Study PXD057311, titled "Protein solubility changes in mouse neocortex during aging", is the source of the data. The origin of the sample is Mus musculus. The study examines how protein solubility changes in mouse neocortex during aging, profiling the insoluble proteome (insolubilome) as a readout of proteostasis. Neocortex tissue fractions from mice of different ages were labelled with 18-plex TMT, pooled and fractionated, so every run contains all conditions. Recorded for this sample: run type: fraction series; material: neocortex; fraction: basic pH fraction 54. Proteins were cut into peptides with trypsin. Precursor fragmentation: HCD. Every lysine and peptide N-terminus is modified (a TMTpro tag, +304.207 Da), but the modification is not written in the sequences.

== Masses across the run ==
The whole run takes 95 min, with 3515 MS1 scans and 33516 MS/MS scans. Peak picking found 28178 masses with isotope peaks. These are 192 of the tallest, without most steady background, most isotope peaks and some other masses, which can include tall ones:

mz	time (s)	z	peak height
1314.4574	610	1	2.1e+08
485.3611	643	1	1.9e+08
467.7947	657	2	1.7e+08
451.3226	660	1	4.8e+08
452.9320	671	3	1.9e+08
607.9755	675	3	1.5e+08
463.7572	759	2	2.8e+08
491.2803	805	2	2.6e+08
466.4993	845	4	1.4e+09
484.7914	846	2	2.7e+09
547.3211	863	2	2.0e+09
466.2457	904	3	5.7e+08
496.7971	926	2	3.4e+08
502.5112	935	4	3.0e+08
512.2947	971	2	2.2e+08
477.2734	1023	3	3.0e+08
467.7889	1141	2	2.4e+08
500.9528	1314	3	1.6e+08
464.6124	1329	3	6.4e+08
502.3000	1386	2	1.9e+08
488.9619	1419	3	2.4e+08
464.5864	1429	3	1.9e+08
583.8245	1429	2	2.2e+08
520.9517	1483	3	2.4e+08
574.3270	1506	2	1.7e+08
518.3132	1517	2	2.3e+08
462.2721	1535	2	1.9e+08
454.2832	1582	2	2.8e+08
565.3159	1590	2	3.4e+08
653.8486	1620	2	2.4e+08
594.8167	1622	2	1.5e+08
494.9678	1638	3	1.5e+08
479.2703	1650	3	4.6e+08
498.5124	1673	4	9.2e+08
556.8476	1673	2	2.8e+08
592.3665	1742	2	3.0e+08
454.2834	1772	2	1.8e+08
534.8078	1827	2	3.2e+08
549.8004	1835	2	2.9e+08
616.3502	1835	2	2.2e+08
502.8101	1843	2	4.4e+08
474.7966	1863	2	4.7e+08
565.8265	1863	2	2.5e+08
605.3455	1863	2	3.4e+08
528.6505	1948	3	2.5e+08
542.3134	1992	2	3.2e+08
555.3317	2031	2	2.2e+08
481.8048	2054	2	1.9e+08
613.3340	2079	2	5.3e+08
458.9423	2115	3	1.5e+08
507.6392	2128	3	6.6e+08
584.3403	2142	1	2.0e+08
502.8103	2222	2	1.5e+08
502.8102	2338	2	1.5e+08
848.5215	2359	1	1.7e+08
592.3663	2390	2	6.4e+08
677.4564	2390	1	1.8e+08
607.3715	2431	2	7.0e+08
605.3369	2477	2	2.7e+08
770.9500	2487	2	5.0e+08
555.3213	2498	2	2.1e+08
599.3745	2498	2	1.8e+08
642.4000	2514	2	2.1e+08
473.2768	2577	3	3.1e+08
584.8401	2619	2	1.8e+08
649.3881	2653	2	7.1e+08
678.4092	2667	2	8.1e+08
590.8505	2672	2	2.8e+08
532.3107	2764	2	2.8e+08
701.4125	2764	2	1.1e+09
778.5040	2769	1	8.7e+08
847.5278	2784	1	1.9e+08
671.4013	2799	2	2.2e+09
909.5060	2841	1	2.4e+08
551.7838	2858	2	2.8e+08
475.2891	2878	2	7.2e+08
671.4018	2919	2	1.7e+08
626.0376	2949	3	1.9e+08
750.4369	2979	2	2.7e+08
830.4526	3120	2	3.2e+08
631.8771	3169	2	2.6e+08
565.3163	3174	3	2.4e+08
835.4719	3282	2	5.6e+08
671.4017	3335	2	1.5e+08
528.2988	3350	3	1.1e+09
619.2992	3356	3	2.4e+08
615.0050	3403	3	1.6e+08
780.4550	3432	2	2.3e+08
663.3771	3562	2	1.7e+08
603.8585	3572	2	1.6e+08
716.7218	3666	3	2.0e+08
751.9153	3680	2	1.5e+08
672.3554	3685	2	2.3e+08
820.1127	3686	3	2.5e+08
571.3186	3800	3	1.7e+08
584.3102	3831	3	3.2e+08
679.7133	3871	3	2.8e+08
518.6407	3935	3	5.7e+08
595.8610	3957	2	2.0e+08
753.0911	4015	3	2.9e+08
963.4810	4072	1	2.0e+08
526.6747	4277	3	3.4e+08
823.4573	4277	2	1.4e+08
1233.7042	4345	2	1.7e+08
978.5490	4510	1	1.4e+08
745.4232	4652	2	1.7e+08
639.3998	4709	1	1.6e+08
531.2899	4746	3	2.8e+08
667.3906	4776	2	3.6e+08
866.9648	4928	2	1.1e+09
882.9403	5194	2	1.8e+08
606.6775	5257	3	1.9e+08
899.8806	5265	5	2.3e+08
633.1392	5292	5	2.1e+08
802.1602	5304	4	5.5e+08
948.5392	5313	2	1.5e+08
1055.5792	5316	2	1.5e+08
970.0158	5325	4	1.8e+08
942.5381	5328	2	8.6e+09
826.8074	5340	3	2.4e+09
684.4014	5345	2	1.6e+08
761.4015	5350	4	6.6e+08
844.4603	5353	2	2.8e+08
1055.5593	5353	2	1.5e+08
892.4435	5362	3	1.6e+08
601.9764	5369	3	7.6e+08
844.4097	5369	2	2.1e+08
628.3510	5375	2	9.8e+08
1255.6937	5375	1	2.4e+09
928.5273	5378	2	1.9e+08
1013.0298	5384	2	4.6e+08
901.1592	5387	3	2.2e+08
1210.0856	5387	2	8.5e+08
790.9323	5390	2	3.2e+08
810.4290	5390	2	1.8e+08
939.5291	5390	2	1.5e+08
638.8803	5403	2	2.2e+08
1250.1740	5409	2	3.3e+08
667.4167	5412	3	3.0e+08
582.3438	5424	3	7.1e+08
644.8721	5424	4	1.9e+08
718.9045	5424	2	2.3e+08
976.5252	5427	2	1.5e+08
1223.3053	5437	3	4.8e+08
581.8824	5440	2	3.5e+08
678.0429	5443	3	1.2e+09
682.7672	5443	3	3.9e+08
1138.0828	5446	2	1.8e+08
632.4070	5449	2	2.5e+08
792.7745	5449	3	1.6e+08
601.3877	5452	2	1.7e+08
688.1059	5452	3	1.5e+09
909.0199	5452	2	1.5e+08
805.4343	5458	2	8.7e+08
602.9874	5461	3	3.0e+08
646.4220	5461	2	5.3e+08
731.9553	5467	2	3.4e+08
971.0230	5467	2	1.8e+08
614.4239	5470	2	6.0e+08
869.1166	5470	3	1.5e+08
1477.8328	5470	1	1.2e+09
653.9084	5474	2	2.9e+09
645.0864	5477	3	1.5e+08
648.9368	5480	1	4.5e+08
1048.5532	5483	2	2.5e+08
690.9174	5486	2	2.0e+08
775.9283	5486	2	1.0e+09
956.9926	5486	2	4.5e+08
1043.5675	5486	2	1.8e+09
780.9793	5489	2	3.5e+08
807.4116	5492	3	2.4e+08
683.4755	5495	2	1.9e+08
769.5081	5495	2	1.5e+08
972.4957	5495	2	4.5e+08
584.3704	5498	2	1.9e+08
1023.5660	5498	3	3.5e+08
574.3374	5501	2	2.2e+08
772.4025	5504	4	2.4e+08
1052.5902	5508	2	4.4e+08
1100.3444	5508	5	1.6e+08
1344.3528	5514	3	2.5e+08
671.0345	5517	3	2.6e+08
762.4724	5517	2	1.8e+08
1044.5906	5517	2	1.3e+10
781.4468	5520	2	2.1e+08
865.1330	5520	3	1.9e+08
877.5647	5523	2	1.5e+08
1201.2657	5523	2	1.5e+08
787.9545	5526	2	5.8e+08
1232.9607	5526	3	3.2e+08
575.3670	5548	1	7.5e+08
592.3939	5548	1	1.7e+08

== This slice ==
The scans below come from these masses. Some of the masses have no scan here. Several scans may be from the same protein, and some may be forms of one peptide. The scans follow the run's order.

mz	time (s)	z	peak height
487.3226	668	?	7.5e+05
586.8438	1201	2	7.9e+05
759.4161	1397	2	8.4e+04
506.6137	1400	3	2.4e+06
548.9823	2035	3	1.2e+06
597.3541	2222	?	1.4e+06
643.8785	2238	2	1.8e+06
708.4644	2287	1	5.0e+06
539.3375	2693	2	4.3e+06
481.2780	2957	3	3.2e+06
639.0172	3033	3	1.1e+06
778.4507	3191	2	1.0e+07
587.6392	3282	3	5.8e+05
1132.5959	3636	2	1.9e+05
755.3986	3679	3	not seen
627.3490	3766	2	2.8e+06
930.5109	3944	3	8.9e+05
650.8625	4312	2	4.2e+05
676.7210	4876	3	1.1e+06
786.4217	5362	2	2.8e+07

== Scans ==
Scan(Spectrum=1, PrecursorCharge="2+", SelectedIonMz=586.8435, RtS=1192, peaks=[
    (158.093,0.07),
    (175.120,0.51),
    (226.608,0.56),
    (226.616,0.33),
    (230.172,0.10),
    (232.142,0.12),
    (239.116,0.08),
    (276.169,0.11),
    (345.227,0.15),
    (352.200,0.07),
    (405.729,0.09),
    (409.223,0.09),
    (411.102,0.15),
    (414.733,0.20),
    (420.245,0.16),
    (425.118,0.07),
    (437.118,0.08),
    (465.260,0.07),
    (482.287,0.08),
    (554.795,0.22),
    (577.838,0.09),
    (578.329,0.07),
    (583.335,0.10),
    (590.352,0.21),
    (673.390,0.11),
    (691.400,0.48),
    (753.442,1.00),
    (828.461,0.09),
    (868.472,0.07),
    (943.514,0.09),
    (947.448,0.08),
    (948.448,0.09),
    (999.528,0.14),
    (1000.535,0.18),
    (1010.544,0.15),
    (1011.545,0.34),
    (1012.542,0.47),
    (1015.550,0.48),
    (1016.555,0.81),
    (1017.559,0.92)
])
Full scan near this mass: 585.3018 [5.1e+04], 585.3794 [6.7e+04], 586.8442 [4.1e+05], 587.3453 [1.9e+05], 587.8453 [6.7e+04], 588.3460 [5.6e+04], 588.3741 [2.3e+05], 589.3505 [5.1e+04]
Annotated peaks:
- 175.12: y1 +R
- 232.14: y2 +G
- 345.23: y3 +I
- 482.29: y4 +H
- 583.34: y5 +T
- 753.44: y7 +AV
- 420.25: b1 +D
- 590.35: b3 +AV
- 691.40: b4 +T
- 828.46: b5 +H
- 414.73: b5^2
- 158.09: y1-17
- 465.26: y4-17
- 673.39: b4-18
- 405.73: b5-18^2
- 577.84: parent-18^2
- 578.33: parent-17^2
- 352.20: int(THI)
- 409.22: int(AVTH)
Best hit: DAVTHIGR [0.99]
From: Eukaryotic translation initiation factor 4E (Eif4e, P63073)

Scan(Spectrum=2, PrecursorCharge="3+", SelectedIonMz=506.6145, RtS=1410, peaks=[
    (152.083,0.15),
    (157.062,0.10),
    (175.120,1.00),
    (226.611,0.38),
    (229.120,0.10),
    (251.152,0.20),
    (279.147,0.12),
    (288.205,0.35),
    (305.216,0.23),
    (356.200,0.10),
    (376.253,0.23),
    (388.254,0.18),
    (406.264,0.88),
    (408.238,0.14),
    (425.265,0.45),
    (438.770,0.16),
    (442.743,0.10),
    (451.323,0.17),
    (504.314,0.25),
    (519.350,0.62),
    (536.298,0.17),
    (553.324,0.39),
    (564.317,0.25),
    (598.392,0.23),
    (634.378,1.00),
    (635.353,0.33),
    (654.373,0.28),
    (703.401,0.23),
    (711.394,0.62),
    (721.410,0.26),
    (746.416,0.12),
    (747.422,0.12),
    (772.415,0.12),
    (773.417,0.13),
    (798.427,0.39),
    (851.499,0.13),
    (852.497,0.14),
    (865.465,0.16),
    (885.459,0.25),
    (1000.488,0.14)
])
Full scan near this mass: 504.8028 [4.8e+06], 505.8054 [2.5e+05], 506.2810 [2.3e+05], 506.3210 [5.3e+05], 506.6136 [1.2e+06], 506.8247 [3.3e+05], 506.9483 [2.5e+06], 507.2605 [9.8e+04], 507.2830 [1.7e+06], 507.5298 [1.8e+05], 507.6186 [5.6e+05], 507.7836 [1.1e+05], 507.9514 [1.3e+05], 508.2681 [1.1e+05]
Annotated peaks:
- 175.12: y1 +R
- 564.32: y4 +FLE
- 635.35: y5 +A
- 772.42: y6 +H
- 376.25: b1 +A
- 504.31: b2 +Q
- 746.42: b4 +QN
- 865.47: b5-18
- 305.22: cleaved tag
Best hit: AQQNHAFLER [0.99]
From: DNA-directed RNA polymerase III subunit RPC5 (Polr3e, Q9CZT4)

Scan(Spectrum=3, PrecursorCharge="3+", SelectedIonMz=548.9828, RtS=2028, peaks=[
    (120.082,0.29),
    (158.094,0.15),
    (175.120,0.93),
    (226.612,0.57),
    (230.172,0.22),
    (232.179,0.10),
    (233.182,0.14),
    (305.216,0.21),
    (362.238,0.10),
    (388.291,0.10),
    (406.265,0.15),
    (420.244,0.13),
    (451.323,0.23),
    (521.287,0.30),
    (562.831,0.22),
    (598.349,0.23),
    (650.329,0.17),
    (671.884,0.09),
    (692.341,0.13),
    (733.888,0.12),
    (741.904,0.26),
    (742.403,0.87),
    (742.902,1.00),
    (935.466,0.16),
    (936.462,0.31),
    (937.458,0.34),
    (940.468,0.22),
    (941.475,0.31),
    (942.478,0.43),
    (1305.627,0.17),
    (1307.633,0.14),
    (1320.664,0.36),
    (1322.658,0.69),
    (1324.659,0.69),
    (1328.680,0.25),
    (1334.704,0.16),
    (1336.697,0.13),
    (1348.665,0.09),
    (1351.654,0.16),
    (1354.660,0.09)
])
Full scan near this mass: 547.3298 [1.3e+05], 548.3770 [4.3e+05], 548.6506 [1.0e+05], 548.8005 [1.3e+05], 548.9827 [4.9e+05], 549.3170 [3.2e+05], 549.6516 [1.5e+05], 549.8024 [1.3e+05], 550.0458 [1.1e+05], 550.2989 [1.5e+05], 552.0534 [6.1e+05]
Annotated peaks:
- 175.12: y1 +R
- 521.29: y4 +AFQ
- 650.33: y5 +E
- 562.83: b4^2
- 598.35: b5^2 +A
- 671.88: b6^2 +F
- 158.09: y1-17
- 406.27: a1
- 120.08: immonium F
- 305.22: cleaved tag
Best hit: EKEEAFQR [0.99]
From: Formin-like protein 3 (Fmnl3, Q6ZPF4)

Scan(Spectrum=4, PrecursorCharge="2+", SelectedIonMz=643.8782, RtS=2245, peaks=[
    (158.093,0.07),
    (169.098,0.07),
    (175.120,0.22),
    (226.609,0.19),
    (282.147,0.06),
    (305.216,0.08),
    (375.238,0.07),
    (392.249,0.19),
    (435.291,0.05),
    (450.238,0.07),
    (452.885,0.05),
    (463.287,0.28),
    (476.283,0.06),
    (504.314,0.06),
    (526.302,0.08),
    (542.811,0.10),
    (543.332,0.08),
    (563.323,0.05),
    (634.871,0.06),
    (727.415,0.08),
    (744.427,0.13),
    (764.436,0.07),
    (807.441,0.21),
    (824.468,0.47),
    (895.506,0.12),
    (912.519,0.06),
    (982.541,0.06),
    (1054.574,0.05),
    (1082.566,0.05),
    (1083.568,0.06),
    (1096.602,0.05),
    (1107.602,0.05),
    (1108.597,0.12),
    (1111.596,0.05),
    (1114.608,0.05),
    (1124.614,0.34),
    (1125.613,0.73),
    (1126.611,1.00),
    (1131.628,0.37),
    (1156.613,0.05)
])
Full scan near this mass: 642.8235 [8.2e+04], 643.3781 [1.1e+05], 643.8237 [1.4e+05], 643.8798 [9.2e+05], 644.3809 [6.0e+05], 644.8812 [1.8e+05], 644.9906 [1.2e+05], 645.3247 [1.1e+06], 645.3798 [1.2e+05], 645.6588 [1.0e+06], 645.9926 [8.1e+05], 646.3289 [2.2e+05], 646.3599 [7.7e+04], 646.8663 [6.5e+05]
Annotated peaks:
- 175.12: y1 +R
- 375.24: y3 +LS
- 543.33: y5 +PA
- 727.42: y7 +PS
- 824.47: y8 +P
- 895.51: y9 +A
- 392.25: b1 +S
- 463.29: b2 +A
- 744.43: b5 +PPS
- 912.52: b7 +PA
- 158.09: y1-17
- 526.30: y5-17
- 807.44: y8-17
- 435.29: a2
- 634.87: parent-18^2
- 282.15: int(PPS)
- 450.24: int(PPSPA)
- 563.32: int(PPSPAL)
- 305.22: cleaved tag
Best hit: SAPPSPALSR [0.99]
From: Regulating synaptic membrane exocytosis 2 (Rims2, D9HP81)

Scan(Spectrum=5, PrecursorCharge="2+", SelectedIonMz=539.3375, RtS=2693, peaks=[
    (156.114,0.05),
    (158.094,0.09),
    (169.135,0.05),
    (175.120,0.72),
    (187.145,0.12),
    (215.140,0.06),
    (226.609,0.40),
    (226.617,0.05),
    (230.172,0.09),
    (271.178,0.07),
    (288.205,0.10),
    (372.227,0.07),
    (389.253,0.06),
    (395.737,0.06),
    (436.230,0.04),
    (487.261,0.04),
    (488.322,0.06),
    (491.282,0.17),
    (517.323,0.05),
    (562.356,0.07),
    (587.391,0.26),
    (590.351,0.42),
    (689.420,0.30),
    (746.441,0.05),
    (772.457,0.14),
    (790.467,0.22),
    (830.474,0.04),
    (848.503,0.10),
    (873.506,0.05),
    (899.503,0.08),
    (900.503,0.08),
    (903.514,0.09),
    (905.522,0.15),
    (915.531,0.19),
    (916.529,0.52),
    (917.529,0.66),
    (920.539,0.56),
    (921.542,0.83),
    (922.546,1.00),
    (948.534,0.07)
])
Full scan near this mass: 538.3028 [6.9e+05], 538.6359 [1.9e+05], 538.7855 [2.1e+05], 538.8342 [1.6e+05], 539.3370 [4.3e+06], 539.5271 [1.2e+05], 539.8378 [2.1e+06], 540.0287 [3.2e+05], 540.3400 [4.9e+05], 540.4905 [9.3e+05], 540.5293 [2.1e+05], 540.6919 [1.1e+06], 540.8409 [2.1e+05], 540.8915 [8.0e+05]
Annotated peaks:
- 175.12: y1 +R
- 288.21: y2 +I
- 389.25: y3 +T
- 488.32: y4 +V
- 587.39: y5 +V
- 491.28: b2 +GE
- 590.35: b3 +V
- 689.42: b4 +V
- 790.47: b5 +T
- 158.09: y1-17
- 271.18: y2-17
- 372.23: y3-17
- 772.46: b5-18
- 562.36: a3
Best hit: GEVVTIR [0.99]
From: Protein TMED8 (Tmed8, Q3UHI4)

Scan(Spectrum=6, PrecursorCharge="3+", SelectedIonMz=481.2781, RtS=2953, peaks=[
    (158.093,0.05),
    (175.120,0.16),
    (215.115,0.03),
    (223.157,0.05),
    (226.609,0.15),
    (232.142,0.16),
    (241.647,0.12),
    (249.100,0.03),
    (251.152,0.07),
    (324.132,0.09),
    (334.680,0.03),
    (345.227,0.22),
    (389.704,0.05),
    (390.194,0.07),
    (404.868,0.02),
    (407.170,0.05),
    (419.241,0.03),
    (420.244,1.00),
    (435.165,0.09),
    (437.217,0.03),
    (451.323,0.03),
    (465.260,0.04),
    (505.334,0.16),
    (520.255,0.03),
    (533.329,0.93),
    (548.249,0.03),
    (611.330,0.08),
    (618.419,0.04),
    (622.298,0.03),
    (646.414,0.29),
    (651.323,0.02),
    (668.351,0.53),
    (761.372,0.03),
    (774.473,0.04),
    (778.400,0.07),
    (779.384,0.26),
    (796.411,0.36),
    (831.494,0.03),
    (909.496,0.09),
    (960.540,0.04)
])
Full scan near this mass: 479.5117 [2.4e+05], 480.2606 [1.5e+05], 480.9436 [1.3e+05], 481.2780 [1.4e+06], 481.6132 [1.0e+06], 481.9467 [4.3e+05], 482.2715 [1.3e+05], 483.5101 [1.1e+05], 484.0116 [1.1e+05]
Annotated peaks:
- 175.12: y1 +R
- 232.14: y2 +G
- 345.23: y3 +L
- 241.65: y4^2 +H
- 611.33: y5 +E
- 668.35: y6 +G
- 334.68: y6^2
- 796.41: y7 +Q
- 909.50: y8 +I
- 420.24: b1 +D
- 533.33: b2 +I
- 646.41: b3 +I
- 774.47: b4 +Q
- 831.49: b5 +G
- 960.54: b6 +E
- 158.09: y1-17
- 215.12: y2-17
- 465.26: y4-17
- 651.32: y6-17
- 778.40: y7-18
- 779.38: y7-17
- 389.70: y7-18^2
- 390.19: y7-17^2
- 505.33: a2
- 618.42: a3
- 223.16: int(HL-28)
- 251.15: int(HL)
- 324.13: int(GEH)
- 437.22: int(GEHL)
Best hit: DIIQGEHLGR [0.99]
From: Tyrosine-protein kinase JAK1 (Jak1, P52332)

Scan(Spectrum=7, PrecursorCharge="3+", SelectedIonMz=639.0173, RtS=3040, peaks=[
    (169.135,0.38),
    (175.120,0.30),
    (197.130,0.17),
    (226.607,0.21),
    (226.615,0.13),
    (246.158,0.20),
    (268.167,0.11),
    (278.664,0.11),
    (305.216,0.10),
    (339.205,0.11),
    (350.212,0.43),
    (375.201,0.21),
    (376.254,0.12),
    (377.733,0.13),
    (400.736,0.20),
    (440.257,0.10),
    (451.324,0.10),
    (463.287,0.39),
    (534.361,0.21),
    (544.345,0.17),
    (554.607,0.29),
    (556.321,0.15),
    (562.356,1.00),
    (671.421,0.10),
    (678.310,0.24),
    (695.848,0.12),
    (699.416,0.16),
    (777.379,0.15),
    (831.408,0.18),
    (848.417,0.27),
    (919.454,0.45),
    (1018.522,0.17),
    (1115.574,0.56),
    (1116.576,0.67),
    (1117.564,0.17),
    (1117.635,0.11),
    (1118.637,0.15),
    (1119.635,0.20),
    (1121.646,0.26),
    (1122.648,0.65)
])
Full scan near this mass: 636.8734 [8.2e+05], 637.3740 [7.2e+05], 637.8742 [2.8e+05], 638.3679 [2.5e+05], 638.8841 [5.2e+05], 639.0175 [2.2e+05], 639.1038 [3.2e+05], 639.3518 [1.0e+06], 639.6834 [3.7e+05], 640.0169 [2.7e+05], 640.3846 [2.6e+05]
Annotated peaks:
- 175.12: y1 +R
- 246.16: y2 +A
- 375.20: y3 +E
- 678.31: y6 +TSD
- 777.38: y7 +V
- 848.42: y8 +A
- 919.45: y9 +A
- 1018.52: y10 +V
- 1115.57: y11 +P
- 376.25: b1 +A
- 463.29: b2 +S
- 562.36: b3 +V
- 699.42: b4 +H
- 350.21: b4^2
- 400.74: b5^2 +T
- 544.35: b3-18
- 440.26: b6-18^2
- 534.36: a3
- 671.42: a4
- 169.14: int(PV-28)
- 197.13: int(PV)
- 268.17: int(PVA)
- 339.21: int(PVAA)
- 305.22: cleaved tag
- 1116.58: y11 13C
Best hit: ASVHTPVAAVTSDEAR [0.99]
From: Arf-GAP with coiled-coil, ANK repeat and PH domain-containing protein (Acap2, A0A338P6P6)

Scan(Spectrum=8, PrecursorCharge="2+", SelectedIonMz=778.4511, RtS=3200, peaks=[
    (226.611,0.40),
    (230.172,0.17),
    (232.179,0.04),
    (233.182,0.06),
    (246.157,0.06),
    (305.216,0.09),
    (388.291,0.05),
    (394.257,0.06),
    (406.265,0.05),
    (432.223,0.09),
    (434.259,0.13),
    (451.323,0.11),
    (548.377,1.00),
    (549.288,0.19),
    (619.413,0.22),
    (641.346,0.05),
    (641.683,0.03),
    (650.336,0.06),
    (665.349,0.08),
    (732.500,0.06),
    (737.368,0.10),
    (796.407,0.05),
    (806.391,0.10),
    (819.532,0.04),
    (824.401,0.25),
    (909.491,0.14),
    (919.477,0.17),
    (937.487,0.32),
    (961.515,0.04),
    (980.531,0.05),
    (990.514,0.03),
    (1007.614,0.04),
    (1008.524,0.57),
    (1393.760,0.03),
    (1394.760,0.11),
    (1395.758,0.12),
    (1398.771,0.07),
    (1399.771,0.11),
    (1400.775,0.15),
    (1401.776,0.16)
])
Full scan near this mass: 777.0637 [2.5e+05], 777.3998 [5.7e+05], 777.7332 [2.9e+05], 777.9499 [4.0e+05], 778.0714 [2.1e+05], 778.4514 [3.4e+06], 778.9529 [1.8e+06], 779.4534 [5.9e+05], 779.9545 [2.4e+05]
Annotated peaks:
- 451.32: y1 +K
- 548.38: y2 +P
- 619.41: y3 +A
- 732.50: y4 +L
- 819.53: y5 +S
- 1007.61: y7 +TS
- 434.26: b1 +E
- 549.29: b2 +D
- 650.34: b3 +T
- 737.37: b4 +S
- 824.40: b5 +S
- 937.49: b6 +L
- 1008.52: b7 +A
- 806.39: b5-18
- 919.48: b6-18
- 990.51: b7-18
- 406.27: a1
- 796.41: a5
- 909.49: a6
- 980.53: a7
- 305.22: cleaved tag
Best hit: EDTSSLAPK [0.99]
From: Major facilitator superfamily domain-containing protein 4A (Mfsd4a, Q6PDC8)

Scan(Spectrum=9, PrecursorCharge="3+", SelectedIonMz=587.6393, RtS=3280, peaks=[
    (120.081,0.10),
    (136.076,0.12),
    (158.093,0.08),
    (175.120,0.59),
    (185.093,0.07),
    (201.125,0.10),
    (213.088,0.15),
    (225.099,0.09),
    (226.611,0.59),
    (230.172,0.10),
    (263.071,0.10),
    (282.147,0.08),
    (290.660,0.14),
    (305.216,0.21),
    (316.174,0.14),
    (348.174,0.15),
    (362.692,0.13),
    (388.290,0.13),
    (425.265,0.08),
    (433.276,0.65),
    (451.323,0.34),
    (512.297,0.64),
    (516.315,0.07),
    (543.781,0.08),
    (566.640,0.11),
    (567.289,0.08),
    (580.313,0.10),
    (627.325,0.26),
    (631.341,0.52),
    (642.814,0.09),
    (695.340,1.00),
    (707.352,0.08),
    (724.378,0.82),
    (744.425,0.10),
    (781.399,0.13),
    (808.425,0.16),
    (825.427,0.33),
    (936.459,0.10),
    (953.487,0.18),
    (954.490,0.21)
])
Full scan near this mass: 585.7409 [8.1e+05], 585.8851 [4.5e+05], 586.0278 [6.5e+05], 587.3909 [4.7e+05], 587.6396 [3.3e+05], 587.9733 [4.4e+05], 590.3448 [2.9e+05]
Annotated peaks:
- 175.12: y1 +R
- 425.27: y3 +HL
- 512.30: y4 +S
- 627.33: y5 +D
- 724.38: y6 +P
- 362.69: y6^2
- 825.43: y7 +T
- 953.49: y8 +Q
- 433.28: b1 +Q
- 580.31: b2 +M[+15.9949]
- 695.34: b3 +D
- 808.43: b4 +L
- 158.09: y1-17
- 707.35: y6-17
- 936.46: y8-17
- 516.32: b2-64
- 631.34: b3-64
- 744.43: b4-64
- 185.09: int(PD-28)
- 213.09: int(PD)
- 225.10: int(SH)
- 263.07: int(M[+15.9949]D)
- 305.22: cleaved tag
- 954.49: y8 13C
Best hit: QM[+15.9949]DLQTPDSHLR [0.99]
From: Pleckstrin homology domain-containing family O member 1 (Plekho1, Q9JIY0)

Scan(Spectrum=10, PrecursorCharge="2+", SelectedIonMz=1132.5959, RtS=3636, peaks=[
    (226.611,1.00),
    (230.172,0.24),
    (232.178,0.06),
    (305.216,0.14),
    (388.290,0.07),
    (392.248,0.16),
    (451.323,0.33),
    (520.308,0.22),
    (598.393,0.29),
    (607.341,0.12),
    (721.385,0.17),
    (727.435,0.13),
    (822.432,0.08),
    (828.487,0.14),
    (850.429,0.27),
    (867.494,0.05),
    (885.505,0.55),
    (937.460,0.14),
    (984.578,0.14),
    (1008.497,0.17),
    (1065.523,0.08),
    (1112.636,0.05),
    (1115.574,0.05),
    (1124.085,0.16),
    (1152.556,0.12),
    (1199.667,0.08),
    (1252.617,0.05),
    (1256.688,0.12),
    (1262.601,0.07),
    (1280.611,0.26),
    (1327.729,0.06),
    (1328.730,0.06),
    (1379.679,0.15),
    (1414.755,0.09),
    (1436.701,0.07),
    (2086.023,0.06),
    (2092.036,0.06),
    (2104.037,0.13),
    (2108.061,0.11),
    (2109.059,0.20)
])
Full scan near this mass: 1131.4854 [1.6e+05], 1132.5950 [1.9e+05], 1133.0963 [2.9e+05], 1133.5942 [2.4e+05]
Annotated peaks:
- 451.32: y1 +K
- 598.39: y2 +F
- 727.44: y3 +E
- 828.49: y4 +T
- 885.51: y5 +G
- 984.58: y6 +V
- 1112.64: y7 +Q
- 1199.67: y8 +S
- 1256.69: y9 +G
- 1327.73: y10 +A
- 1414.76: y11 +S
- 392.25: b1 +S
- 520.31: b2 +Q
- 607.34: b3 +S
- 721.39: b4 +N
- 850.43: b5 +E
- 937.46: b6 +S
- 1008.50: b7 +A
- 1065.52: b8 +G
- 1152.56: b9 +S
- 1280.61: b10 +Q
- 1379.68: b11 +V
- 1436.70: b12 +G
- 867.49: y5-18
- 1262.60: b10-18
- 822.43: a5
- 1252.62: a10
- 1124.09: parent-17^2
- 305.22: cleaved tag
- 1328.73: y10 13C
Best hit: SQSNESAGSQVGTEFK [0.99]
From: E3 SUMO-protein ligase RanBP2 (Ranbp2, Q9ERU9)

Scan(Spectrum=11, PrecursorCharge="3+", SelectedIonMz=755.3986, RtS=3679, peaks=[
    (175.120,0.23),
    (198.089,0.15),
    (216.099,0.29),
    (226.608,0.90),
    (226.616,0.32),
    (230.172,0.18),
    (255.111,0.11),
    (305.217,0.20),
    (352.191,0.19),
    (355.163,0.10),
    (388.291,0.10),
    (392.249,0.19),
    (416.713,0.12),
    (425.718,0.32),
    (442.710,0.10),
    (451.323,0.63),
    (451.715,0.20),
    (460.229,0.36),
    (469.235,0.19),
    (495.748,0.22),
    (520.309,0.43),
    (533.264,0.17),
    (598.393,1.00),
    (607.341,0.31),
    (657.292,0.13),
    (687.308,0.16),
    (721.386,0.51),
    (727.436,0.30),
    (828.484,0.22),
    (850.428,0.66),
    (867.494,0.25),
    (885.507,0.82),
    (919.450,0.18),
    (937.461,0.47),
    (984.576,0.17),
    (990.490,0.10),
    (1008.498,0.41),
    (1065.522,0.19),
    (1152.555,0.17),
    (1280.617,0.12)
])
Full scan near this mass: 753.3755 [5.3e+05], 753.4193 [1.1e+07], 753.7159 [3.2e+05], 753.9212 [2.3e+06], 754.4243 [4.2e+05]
The same neutral mass as scan 10, in a different charge state. Shared peaks include scan 10's b9, b10, y1, y2, y3, y4, y5 and y6.
Annotated peaks:
- 451.32: y1 +K
- 598.39: y2 +F
- 727.44: y3 +E
- 828.48: y4 +T
- 885.51: y5 +G
- 984.58: y6 +V
- 392.25: b1 +S
- 520.31: b2 +Q
- 607.34: b3 +S
- 721.39: b4 +N
- 850.43: b5 +E
- 937.46: b6 +S
- 1008.50: b7 +A
- 1065.52: b8 +G
- 1152.56: b9 +S
- 1280.62: b10 +Q
- 867.49: y5-18
- 919.45: b6-18
- 990.49: b7-18
- 198.09: int(QS-18)
- 216.10: int(QS)
- 305.22: cleaved tag
Best hit: SQSNESAGSQVGTEFK [0.99]
From: E3 SUMO-protein ligase RanBP2 (Ranbp2, Q9ERU9)

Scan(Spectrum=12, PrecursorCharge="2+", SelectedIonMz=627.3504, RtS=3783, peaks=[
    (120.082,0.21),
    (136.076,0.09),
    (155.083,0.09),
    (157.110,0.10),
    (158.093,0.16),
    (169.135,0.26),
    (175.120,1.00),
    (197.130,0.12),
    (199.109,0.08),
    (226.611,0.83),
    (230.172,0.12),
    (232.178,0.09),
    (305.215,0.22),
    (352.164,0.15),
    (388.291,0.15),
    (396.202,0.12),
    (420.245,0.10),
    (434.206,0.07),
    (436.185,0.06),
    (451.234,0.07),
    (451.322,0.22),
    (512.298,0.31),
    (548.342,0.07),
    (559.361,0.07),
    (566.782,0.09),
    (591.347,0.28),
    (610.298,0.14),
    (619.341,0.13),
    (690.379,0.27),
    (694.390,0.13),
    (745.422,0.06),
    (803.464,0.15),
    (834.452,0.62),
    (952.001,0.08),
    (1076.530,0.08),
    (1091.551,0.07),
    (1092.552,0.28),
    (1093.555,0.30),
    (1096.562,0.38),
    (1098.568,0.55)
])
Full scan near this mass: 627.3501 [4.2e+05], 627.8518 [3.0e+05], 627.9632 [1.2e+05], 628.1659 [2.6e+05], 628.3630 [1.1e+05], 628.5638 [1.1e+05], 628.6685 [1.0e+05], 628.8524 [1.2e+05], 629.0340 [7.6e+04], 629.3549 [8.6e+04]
Annotated peaks:
- 175.12: y1 +R
- 451.23: y3 +FE
- 834.45: y7
- 420.25: b1 +D
- 619.34: b3 +AQ
- 690.38: b4 +A
- 803.46: b5 +I
- 157.11: y1-18
- 158.09: y1-17
- 434.21: y3-17
- 591.35: a3
- 120.08: immonium F
- 305.22: cleaved tag
Best hit: DAQAIFER [0.99]
From: RING finger protein 113A (Rnf113a2, Q9D7A3)

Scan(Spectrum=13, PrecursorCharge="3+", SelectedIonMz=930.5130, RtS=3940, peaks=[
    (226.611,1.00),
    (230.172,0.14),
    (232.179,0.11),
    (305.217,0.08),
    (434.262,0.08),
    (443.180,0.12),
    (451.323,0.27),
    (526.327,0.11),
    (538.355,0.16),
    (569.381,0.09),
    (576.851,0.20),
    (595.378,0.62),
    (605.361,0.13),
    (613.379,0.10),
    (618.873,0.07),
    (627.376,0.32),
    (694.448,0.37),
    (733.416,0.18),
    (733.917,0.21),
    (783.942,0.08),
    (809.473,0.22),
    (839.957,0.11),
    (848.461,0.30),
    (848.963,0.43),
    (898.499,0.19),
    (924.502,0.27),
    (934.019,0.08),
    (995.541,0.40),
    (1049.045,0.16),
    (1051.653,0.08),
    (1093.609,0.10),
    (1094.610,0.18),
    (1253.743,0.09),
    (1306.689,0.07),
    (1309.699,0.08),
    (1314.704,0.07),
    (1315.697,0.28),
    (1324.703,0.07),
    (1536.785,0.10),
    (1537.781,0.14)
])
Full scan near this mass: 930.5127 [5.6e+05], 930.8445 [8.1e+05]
Annotated peaks:
- 451.32: y1 +K
- 538.36: y2 +S
- 595.38: y3 +G
- 694.45: y4 +V
- 809.47: y5 +D
- 924.50: y6 +D
- 995.54: y7 +A
- 1094.61: y8 +V
- 1324.70: y10 +TE
- 1536.79: y12 +PD
- 434.26: b1 +E
- 1051.65: b4 +KGQ
- 526.33: b4^2
- 576.85: b5^2 +T
- 1253.74: b6 +T
- 627.38: b6^2
- 733.42: b8^2 +PD
- 783.94: b9^2 +T
- 848.46: b10^2 +E
- 1306.69: y10-18
- 839.96: b10-17^2
- 443.18: int(PDTE)
- 305.22: cleaved tag
- 733.92: b8^2 13C
- 848.96: b10^2 13C
- 1537.78: y12 13C
Best hit: EKGQTTPDTEVADDVGSK [0.99]
From: Dystrophin-related protein 2 (Drp2, Q05AA6)

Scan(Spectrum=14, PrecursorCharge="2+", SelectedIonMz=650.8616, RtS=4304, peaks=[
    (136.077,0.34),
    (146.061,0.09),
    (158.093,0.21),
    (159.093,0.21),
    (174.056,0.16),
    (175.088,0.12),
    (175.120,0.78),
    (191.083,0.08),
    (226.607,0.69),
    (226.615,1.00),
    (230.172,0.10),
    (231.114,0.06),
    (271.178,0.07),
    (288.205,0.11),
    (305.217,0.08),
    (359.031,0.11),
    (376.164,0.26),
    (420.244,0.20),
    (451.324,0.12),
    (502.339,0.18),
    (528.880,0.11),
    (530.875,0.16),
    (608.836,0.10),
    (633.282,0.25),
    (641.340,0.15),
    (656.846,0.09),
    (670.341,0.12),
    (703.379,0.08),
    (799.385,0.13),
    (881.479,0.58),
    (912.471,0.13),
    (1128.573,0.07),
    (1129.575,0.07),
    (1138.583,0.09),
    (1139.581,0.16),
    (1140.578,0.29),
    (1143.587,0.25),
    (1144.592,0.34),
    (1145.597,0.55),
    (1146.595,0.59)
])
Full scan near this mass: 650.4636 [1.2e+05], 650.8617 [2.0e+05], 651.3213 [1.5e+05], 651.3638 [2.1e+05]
Annotated peaks:
- 175.12: y1 +R
- 288.21: y2 +L
- 502.34: y4 +LT
- 881.48: y7 +SYE
- 420.24: b1 +D
- 670.34: b3 +SY
- 799.39: b4 +E
- 912.47: b5 +L
- 158.09: y1-17
- 271.18: y2-17
- 136.08: immonium Y
- 305.22: cleaved tag
Best hit: DSYELTLR [0.99]
From: Protocadherin 7 (Pcdh7, A0A0A6YY83)

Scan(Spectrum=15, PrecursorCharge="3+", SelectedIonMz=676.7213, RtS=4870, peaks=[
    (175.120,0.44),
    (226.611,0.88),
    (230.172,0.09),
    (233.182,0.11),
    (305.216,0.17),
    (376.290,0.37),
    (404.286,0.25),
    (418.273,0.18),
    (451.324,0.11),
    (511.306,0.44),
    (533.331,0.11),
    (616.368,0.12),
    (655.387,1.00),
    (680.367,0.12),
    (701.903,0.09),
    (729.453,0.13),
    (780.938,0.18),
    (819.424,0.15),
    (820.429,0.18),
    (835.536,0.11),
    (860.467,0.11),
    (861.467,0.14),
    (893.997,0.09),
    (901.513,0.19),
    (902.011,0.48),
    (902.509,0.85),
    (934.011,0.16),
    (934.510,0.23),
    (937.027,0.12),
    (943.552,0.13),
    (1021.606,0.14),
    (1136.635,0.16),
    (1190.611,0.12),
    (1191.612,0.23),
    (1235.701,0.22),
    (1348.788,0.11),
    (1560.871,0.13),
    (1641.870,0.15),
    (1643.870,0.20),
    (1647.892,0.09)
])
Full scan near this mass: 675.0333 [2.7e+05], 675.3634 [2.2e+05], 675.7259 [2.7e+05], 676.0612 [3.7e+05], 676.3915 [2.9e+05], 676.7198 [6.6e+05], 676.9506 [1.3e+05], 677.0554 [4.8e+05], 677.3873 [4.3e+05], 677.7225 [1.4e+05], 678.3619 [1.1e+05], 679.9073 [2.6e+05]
Annotated peaks:
- 175.12: y1 +R
- 835.54: y4 +EKV
- 418.27: y4^2
- 1021.61: y6 +AD
- 511.31: y6^2
- 1136.64: y7 +D
- 1235.70: y8 +V
- 1348.79: y9 +I
- 404.29: b1 +V
- 680.37: b3 +M[+15.9949]E
- 1560.87: y11-64
- 616.37: b3-64
- 729.45: b4-64
- 943.55: b6-64
- 376.29: a1
- 655.39: parent-64^3
- 305.22: cleaved tag
Best hit: VM[+15.9949]EIVDADEKVR [0.98]
From: FACT complex subunit SPT16 (Supt16h, Q920B9)

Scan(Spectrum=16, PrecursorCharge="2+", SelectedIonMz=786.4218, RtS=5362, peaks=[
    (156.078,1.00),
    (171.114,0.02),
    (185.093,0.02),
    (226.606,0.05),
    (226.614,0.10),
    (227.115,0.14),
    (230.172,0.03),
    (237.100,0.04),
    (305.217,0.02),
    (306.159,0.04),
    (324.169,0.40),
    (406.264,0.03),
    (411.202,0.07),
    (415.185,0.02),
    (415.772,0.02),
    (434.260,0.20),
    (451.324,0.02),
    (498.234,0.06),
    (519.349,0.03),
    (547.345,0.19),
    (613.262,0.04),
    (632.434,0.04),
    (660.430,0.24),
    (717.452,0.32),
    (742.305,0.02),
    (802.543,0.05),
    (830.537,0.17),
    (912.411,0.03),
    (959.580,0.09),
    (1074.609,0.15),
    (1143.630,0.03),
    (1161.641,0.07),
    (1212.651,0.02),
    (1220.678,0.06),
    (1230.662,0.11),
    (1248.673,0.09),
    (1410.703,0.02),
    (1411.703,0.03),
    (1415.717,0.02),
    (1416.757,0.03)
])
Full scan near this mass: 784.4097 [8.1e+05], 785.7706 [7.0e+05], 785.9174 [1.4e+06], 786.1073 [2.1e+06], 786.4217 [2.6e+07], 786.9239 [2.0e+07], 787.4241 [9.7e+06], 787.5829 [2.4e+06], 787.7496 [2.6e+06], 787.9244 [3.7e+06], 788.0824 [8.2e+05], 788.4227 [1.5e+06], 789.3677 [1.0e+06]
Annotated peaks:
- 156.08: y1 +H
- 227.12: y2 +A
- 324.17: y3 +P
- 411.20: y4 +S
- 498.23: y5 +S
- 613.26: y6 +D
- 742.31: y7 +E
- 912.41: y9 +GL
- 434.26: b1 +E
- 547.35: b2 +L
- 660.43: b3 +L
- 717.45: b4 +G
- 830.54: b5 +L
- 959.58: b6 +E
- 1074.61: b7 +D
- 1161.64: b8 +S
- 1248.67: b9 +S
- 1416.76: b11 +PA
- 306.16: y3-18
- 1143.63: b8-18
- 1230.66: b9-18
- 406.26: a1
- 519.35: a2
- 632.43: a3
- 802.54: a5
- 1220.68: a9
- 171.11: int(LG)
- 185.09: int(SP)
- 415.19: int(GLED)
- 305.22: cleaved tag
Best hit: ELLGLEDSSPAH [0.99]
From: PiggyBac transposable element-derived protein 5 (Pgbd5, D3YZI9)

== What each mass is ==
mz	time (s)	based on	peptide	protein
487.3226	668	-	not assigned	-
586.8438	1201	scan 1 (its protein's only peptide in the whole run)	DAVTHIGR	Eif4e (rests on one peptide)
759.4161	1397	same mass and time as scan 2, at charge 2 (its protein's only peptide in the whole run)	AQQNHAFLER	Polr3e (rests on one peptide)
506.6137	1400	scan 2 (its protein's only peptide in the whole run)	AQQNHAFLER	Polr3e (rests on one peptide)
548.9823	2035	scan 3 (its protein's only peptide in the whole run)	EKEEAFQR	Fmnl3 (rests on one peptide)
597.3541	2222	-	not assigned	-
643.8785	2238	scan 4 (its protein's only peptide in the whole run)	SAPPSPALSR	Rims2 (rests on one peptide)
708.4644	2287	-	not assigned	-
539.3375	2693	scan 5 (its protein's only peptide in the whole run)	GEVVTIR	Tmed8 (rests on one peptide)
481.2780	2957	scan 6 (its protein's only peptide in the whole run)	DIIQGEHLGR	Jak1 (rests on one peptide)
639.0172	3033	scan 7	ASVHTPVAAVTSDEAR	Acap2
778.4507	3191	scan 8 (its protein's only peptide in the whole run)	EDTSSLAPK	Mfsd4a (rests on one peptide)
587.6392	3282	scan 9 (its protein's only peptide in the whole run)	QM[+15.9949]DLQTPDSHLR	Plekho1 (rests on one peptide)
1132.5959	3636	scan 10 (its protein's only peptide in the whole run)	SQSNESAGSQVGTEFK	Ranbp2 (rests on one peptide)
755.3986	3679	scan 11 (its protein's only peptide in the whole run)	SQSNESAGSQVGTEFK	Ranbp2 (rests on one peptide)
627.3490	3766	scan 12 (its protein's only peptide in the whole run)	DAQAIFER	Rnf113a2 (rests on one peptide)
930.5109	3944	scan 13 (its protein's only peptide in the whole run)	EKGQTTPDTEVADDVGSK	Drp2 (rests on one peptide)
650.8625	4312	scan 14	DSYELTLR	Pcdh7
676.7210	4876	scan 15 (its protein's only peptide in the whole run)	VM[+15.9949]EIVDADEKVR	Supt16h (rests on one peptide)
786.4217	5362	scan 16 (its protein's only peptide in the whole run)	ELLGLEDSSPAH	Pgbd5 (rests on one peptide)